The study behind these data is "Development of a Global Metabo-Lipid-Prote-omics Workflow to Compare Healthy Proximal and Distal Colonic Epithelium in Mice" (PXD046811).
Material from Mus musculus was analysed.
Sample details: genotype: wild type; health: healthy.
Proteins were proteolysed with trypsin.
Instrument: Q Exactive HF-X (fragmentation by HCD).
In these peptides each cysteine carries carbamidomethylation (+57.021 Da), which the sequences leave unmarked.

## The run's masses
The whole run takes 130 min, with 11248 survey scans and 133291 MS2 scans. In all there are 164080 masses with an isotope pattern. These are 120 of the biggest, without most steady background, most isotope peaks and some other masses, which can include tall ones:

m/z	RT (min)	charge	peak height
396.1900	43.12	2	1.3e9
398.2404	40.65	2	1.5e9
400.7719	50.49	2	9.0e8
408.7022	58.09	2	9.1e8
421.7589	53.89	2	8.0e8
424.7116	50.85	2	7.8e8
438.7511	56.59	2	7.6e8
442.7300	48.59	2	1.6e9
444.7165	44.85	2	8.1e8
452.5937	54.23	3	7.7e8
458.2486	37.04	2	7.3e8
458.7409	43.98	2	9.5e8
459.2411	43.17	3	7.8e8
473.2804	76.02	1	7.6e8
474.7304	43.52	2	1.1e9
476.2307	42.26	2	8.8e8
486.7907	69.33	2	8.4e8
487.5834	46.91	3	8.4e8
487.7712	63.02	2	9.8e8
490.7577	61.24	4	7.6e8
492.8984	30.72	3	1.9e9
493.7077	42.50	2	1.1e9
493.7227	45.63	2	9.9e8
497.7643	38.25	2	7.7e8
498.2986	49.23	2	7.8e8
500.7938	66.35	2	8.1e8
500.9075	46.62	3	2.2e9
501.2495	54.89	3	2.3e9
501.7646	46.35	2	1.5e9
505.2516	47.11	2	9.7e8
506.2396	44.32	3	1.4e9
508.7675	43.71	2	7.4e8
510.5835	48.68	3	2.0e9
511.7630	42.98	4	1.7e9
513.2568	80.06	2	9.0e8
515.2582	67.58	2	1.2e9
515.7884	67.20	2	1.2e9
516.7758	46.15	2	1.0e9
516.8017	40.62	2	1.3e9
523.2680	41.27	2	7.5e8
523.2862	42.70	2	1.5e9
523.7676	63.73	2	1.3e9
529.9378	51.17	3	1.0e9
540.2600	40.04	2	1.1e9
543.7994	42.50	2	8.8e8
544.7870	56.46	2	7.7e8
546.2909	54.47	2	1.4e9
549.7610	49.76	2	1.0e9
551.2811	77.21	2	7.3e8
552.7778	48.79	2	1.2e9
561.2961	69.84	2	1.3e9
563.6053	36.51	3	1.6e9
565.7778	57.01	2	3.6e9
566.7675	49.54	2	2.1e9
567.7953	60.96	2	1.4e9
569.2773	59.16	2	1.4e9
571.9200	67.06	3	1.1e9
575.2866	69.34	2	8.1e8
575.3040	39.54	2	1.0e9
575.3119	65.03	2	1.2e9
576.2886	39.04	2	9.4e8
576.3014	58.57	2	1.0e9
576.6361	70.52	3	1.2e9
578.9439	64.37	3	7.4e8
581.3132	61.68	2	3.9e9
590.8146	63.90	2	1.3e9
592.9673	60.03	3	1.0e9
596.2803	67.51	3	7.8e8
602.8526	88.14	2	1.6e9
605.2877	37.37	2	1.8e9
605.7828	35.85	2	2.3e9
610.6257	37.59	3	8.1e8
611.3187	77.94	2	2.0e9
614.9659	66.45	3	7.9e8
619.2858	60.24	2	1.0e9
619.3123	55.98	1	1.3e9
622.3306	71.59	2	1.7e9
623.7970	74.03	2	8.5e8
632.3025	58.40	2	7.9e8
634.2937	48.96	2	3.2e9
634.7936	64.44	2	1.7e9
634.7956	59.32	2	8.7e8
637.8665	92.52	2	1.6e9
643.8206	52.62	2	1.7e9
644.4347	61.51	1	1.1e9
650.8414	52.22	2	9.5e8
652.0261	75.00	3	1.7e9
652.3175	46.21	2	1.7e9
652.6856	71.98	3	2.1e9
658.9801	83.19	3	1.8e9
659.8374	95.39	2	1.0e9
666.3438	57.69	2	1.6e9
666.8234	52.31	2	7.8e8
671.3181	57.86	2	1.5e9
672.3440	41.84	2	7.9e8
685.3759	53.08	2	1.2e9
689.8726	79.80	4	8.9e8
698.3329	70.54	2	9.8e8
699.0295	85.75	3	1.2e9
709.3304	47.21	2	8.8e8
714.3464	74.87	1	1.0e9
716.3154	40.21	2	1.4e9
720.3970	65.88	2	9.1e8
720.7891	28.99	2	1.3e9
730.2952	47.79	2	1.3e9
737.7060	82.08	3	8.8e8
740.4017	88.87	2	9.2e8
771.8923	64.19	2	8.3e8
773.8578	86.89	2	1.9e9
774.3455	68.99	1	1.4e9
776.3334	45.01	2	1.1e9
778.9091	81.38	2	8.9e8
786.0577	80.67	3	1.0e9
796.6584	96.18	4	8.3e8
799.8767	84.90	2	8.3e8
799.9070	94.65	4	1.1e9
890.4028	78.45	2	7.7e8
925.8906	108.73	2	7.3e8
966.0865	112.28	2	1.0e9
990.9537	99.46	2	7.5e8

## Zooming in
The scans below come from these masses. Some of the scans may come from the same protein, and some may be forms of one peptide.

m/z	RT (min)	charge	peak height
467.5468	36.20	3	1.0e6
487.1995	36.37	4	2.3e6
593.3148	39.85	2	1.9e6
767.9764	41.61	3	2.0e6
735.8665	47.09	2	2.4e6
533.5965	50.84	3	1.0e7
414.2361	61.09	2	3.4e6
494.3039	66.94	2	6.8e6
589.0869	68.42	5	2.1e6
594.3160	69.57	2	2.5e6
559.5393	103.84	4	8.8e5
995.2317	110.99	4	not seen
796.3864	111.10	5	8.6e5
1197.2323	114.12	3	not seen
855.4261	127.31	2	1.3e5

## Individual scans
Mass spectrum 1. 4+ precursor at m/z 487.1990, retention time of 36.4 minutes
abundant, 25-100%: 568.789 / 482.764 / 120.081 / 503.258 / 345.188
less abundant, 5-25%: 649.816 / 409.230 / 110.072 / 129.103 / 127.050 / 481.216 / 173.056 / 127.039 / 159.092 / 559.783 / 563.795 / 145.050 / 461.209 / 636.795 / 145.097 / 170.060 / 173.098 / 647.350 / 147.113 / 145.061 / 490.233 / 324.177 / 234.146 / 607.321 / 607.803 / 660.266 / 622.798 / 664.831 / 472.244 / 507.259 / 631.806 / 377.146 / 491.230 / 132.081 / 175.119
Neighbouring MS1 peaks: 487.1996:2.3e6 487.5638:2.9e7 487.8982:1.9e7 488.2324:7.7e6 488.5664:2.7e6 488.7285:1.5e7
Fragment matches: 110.072 immonium H, 120.081 immonium F, 129.103 y1-H2O, 147.113 y1, 660.266 y11++
Rank 1: NDPYHPDHFNCANCGK
How sure: toss-up
Protein: LIM and senescent cell antigen-like-containing domain protein 1 (Lims1, Q99JW4), if the peptide is right

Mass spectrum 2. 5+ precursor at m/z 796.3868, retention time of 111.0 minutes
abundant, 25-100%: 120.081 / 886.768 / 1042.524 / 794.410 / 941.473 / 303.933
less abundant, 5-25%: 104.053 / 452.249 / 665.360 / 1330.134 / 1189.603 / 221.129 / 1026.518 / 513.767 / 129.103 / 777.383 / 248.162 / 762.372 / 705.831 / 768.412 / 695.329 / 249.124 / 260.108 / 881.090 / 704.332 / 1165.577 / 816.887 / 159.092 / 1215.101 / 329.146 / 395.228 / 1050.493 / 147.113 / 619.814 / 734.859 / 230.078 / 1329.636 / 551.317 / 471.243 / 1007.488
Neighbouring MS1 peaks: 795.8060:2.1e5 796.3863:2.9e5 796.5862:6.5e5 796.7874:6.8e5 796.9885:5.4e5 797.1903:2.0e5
Fragment matches: 104.053 immonium M, 120.081 immonium F, 129.103 b2++, 147.113 y1, 159.092 immonium W, 221.129 int. FT-CO, 230.078 int. ND, 248.162 y2, 249.124 int. FT, 329.146 int. VND, 395.228 y3, 452.249 y4, 471.243 y8++, 513.767 b10++, 551.317 y5, 619.814 b12++, 665.360 y6, 705.831 b14++, 762.372 b15++, 768.412 b7, 777.383 b21+++, 794.410 y7, 886.768 b24+++, 941.473 y8, 1007.488 b19-NH3++, 1026.518 b10, 1042.524 y9, 1165.577 b21++, 1189.603 y10, 1215.101 b22++, 1329.636 b24++, 1330.134 b24++ isotope
Rank 1: KKPDLADGSNPDGDLLQEHWLVNDMFTFENVGFTK
How sure: near certain
Protein: Guanine nucleotide exchange factor MSS4 (Rabif, Q91X96)

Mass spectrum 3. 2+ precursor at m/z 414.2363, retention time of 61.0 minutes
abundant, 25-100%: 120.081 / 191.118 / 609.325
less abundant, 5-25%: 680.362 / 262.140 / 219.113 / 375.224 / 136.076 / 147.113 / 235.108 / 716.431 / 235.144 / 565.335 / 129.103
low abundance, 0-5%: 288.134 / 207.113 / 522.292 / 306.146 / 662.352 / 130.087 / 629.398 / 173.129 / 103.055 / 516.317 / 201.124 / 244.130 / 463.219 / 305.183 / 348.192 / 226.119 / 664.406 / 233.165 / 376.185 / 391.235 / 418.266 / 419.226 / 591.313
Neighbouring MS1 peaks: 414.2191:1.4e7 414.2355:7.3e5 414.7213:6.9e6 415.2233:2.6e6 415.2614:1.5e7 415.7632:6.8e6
Fragment matches: 120.081 immonium F, 129.103 y1-H2O, 130.087 y1-NH3, 136.076 immonium Y, 147.113 y1, 201.124 y4-NH3++, 235.144 a2, 305.183 y3, 418.266 y4, 565.335 y5, 664.406 y6
Rank 1: YVFLGTK
How sure: very likely
Protein: Meprin A subunit alpha (Mep1a, P28825)

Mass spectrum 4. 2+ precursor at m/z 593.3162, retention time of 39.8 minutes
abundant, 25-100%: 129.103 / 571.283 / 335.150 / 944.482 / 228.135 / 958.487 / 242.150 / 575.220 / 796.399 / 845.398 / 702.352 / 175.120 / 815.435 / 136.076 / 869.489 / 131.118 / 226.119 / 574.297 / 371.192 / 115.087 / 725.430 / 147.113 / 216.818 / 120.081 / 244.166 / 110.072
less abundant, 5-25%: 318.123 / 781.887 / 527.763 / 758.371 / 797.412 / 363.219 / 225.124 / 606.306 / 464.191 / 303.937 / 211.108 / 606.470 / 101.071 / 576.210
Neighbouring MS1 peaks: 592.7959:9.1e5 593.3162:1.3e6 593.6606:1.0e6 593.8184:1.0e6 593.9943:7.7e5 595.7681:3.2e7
Fragment matches: 101.071 immonium Q, 175.120 y1, 225.124 b2-NH3, 242.150 b2, 371.192 b3, 527.763 y9-H2O++, 574.297 y5, 702.352 y6, 815.435 y7, 944.482 y8
Rank 1: LQELQQEAAR
How sure: near certain
Protein: GRIP and coiled-coil domain-containing protein 1 (Gcc1, Q9D4H2)
Probably mixed in: RGDLEPQLGSPQQKPK [z=3] - 147.113 y1, 244.166 y2, 571.283 b5, 725.430 y6, 796.399 b7, 869.489 y8

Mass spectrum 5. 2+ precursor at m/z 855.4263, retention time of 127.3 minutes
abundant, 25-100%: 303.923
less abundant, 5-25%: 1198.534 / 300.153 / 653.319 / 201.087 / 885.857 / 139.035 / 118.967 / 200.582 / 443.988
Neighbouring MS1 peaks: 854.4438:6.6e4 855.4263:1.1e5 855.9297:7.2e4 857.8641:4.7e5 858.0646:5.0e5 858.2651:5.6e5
Fragment matches: 201.087 b2, 300.153 b3, 653.319 y5, 1198.534 y9
Rank 1: EAVVLPMWMPDFFK
How sure: very likely
Protein: Katanin p60 ATPase-containing subunit A-like 1 (Katnal1, Q8K0T4)

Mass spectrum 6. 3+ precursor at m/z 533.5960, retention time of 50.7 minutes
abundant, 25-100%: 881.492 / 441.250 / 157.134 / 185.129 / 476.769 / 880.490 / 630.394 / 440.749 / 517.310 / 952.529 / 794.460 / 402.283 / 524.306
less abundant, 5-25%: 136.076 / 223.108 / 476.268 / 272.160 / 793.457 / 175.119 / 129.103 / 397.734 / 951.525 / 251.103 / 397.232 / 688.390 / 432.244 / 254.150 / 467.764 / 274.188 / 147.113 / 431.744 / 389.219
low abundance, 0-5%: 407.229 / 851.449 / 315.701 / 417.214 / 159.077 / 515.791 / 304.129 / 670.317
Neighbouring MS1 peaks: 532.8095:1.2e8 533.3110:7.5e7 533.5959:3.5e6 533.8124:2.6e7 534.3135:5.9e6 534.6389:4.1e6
Fragment matches: 175.119 y1, 397.232 y6++, 431.744 y7-H2O++, 440.749 y7++, 793.457 y6, 880.490 y7
Rank 1: M[Oxidation]KGEQESHRDPLR
How sure: very likely
Protein: SUZ12 polycomb repressive complex 2 subunit (Suz12, F6Z494)

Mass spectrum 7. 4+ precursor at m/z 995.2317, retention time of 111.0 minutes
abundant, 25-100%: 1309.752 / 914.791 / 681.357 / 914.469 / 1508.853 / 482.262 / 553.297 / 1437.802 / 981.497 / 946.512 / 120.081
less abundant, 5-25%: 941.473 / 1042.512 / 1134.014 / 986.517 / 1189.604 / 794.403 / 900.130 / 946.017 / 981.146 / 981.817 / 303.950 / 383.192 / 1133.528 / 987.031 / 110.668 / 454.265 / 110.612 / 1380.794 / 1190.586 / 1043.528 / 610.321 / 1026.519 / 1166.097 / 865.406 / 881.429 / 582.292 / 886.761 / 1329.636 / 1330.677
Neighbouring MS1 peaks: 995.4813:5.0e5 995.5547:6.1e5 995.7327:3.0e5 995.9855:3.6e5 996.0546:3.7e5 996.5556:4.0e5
Same neutral mass as scan 2, in a different charge state and at about the same time. Shared peaks include that scan's b10, b24++, b24+++, y7, y8 and y9.
Fragment matches: 120.081 immonium F, 454.265 int. KPDL, 794.403 y7, 881.429 y15++, 886.761 b24+++, 941.473 y8, 1026.519 b10, 1042.512 y9, 1329.636 b24++
Rank 1: KKPDLADGSNPDGDLLQEHWLVNDMFTFENVGFTK
How sure: toss-up
Protein: Guanine nucleotide exchange factor MSS4 (Rabif, Q91X96), if the peptide is right

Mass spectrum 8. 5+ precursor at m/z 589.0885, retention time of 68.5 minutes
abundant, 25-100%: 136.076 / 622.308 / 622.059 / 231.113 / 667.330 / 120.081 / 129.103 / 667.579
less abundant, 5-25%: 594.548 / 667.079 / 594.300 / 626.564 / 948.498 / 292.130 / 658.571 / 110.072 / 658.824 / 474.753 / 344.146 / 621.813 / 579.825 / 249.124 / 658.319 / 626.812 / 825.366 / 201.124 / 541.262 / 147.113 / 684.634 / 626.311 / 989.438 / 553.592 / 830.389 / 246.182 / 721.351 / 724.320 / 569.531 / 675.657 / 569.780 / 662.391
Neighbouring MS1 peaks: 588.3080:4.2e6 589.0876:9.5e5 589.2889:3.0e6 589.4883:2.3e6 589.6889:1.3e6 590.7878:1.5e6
Fragment matches: 110.072 immonium H, 120.081 immonium F, 129.103 y1-H2O, 136.076 immonium Y, 147.113 y1, 249.124 a2, 553.592 y14+++, 569.780 b9-NH3++, 675.657 y17+++, 721.351 y18+++, 825.366 y7
Rank 1: EFYQVLHTHKPHFMALHCQEFGGK
How sure: toss-up
Protein: Inositol polyphosphate-5-phosphatase A (Inpp5a, Q7TNC9), if the peptide is right

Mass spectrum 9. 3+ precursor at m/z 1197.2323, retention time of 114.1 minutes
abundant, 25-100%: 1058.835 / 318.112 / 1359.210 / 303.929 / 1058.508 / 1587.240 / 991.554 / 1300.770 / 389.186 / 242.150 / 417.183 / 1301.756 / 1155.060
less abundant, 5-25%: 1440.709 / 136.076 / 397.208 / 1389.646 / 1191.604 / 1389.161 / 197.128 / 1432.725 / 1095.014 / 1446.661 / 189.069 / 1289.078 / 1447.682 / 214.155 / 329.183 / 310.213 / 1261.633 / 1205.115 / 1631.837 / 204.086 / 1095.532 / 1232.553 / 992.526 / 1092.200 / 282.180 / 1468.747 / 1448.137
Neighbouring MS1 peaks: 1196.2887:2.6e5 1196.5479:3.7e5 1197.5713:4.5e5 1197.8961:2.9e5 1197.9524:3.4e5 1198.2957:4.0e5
Fragment matches: 136.076 immonium Y, 189.069 b2, 282.180 int. PLA, 310.213 int. VPL, 318.112 b3, 389.186 a4, 397.208 int. PLAD, 417.183 b4, 1095.014 y20++, 1232.553 y22++, 1289.078 y23++, 1389.161 y25++, 1446.661 y26++, 1447.682 y13, 1587.240 y29++
Rank 1: MGEVPLADSILCDGLTDAFHNYHMGITAENVAK
How sure: very likely
Protein: Acetyl-CoA acetyltransferase, cytosolic (Acat2, Q8CAY6)

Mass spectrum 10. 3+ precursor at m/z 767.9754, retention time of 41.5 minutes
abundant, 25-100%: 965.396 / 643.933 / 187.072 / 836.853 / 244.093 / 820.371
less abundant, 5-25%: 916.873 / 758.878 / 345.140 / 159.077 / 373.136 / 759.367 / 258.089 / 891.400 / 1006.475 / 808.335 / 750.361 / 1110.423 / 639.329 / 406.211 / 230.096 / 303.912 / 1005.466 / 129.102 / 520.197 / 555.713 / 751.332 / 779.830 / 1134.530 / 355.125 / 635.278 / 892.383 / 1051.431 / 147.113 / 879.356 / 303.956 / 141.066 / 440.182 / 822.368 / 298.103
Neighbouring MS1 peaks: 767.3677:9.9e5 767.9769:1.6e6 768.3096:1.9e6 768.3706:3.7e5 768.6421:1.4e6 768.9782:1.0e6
Fragment matches: 129.102 y1-H2O, 147.113 y1, 159.077 a2, 187.072 b2, 230.096 int. PC-CO, 244.093 b3, 258.089 int. PC, 345.140 a4, 355.125 b4-H2O, 373.136 b4, 406.211 y3, 751.332 y15++, 779.830 y16++, 808.335 y17++, 820.371 y7, 836.853 y18++, 891.400 y8, 916.873 y19++, 965.396 y20++, 1051.431 y9
Rank 1: GEGEPCGGGAAGGGHCAPGMECVK
How sure: near certain
Protein: a variant or close relative of Insulin-like growth factor-binding protein 7 (Igfbp7, Q61581)

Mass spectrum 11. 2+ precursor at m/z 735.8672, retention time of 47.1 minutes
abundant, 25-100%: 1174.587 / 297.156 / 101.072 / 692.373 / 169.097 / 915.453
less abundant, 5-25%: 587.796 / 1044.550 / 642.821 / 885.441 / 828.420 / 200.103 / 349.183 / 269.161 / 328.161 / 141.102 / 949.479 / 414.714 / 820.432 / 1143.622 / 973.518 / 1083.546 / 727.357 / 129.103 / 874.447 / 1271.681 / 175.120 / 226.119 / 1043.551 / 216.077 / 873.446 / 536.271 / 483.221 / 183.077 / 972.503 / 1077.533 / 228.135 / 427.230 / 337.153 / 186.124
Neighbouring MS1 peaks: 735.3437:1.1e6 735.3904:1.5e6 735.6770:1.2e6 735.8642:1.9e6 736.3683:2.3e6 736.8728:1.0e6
Fragment matches: 101.072 immonium Q, 141.102 a2, 169.097 b2, 175.120 y1, 200.103 int. AQ, 226.119 int. QP, 269.161 a3, 297.156 b3, 349.183 y3, 483.221 int. QPQE, 587.796 y10++, 642.821 y11-H2O++, 692.373 y6, 727.357 parent-NH3++, 820.432 y7, 949.479 y8, 1077.533 y9, 1174.587 y10
Rank 1: PAQPQEQPFVSSR
How sure: near certain
Protein: Protein transport protein Sec23B (Sec23b, Q9D662)

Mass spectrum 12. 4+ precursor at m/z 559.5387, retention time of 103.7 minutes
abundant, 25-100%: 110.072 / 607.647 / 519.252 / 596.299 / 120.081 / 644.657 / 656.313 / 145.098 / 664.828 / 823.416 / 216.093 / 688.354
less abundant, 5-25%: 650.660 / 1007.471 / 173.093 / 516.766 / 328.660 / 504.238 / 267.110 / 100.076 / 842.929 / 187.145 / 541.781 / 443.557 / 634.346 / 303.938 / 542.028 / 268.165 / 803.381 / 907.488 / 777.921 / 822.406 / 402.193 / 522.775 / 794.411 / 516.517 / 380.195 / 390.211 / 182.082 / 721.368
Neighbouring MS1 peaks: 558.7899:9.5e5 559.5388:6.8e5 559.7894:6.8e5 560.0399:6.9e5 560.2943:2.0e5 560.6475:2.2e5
Fragment matches: 110.072 immonium H, 120.081 immonium F, 145.098 a2, 173.093 b2, 267.110 int. EH, 268.165 b3-H2O, 328.660 y5++, 380.195 int. IEH, 390.211 y3, 402.193 y6++, 443.557 y11+++, 504.238 y8++, 516.517 y17++++, 516.766 y17++++ isotope, 519.252 y4, 522.775 b9++, 541.781 y18++++, 542.028 y18++++ isotope, 596.299 y10++, 607.647 y15+++, 634.346 b12-H2O++, 650.660 y16+++, 656.313 y5, 664.828 y11++, 688.354 y17+++, 721.368 y12++, 777.921 y13++, 794.411 b7, 803.381 y6, 907.488 b8, 1007.471 y8
Rank 1: ATIEHEILHALGFFHEQSR
How sure: near certain
Protein: Meprin A subunit alpha (Mep1a, P28825)

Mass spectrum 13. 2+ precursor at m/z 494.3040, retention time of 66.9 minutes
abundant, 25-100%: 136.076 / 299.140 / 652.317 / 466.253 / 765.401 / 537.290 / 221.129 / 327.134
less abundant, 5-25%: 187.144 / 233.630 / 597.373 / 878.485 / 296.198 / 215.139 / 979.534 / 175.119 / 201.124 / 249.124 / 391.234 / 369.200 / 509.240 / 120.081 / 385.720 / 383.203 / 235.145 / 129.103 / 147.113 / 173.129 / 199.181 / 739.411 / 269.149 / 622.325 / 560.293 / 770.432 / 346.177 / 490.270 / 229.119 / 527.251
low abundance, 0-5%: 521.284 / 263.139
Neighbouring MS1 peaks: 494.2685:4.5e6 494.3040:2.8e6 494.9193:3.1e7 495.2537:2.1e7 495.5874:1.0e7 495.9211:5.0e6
Fragment matches: 120.081 immonium F, 129.103 y1-H2O, 147.113 y1, 391.234 y3, 597.373 b5
Rank 1: VLIRDPFK
How sure: very likely
Protein: Arsenite methyltransferase (As3mt, Q91WU5)

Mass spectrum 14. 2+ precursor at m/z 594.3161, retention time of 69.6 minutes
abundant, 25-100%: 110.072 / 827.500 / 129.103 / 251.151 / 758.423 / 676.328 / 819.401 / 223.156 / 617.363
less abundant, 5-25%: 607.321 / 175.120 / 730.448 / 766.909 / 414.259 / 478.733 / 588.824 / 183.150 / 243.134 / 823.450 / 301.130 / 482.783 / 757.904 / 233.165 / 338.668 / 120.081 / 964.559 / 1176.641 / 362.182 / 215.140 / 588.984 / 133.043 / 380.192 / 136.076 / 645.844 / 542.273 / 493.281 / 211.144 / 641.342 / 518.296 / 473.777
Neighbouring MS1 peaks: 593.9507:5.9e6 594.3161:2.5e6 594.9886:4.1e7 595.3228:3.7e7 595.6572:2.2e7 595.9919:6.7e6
Fragment matches: 129.103 y1-H2O, 133.043 immonium C(cam), 758.423 y6
Rank 1: DWKPLQCLK
How sure: toss-up
Protein: Clustered mitochondria protein homolog (Cluh, Q5SW19), if the peptide is right
Probably mixed in: HLEINPDHPIVETLR [z=3] - 175.120 y1, 251.151 b2, 380.192 b3, 493.281 b4, 518.296 y4, 607.321 b5, 617.363 y5, 730.448 y6, 819.401 b7, 827.500 y7, 964.559 y8, 1176.641 y10

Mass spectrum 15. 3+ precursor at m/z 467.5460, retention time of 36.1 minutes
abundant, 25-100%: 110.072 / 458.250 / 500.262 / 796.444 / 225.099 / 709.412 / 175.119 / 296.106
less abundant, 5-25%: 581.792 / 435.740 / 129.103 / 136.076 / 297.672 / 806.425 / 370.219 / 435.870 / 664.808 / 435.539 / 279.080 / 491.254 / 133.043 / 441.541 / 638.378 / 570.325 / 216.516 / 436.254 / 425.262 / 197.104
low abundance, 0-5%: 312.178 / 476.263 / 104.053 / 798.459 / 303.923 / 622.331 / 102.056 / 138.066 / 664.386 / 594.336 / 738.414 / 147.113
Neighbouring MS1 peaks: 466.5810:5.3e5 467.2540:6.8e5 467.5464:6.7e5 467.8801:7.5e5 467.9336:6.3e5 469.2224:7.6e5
Fragment matches: nothing assigned
Rank 1: no confident match

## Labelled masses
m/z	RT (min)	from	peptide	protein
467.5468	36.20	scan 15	unknown	-
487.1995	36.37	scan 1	NDPYHPDHFNCANCGK (uncertain)	Lims1, if the peptide is right
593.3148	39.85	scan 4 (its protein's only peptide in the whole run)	LQELQQEAAR	Gcc1 (rests on one peptide)
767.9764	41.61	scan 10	GEGEPCGGGAAGGGHCAPGMECVK	a variant or close relative of Igfbp7
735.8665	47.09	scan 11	PAQPQEQPFVSSR	Sec23b
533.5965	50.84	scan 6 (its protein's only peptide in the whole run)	M[Oxidation]KGEQESHRDPLR	Suz12 (rests on one peptide)
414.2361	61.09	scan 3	YVFLGTK	Mep1a
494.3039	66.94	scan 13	VLIRDPFK	As3mt
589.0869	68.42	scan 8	EFYQVLHTHKPHFMALHCQEFGGK (uncertain)	Inpp5a, if the peptide is right
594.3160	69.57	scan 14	DWKPLQCLK (uncertain)	Cluh, if the peptide is right
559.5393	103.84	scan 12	ATIEHEILHALGFFHEQSR	Mep1a
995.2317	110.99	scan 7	KKPDLADGSNPDGDLLQEHWLVNDMFTFENVGFTK (uncertain)	Rabif, if the peptide is right
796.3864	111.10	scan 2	KKPDLADGSNPDGDLLQEHWLVNDMFTFENVGFTK	Rabif
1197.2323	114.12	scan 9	MGEVPLADSILCDGLTDAFHNYHMGITAENVAK	Acat2
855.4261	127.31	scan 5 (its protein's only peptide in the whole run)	EAVVLPMWMPDFFK	Katnal1 (rests on one peptide)

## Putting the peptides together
- Scans 3 and 12: 2 peptides of Meprin A subunit alpha (Mep1a, P28825). These scans cover residues 150-168 and 402-408 of its 747 residues.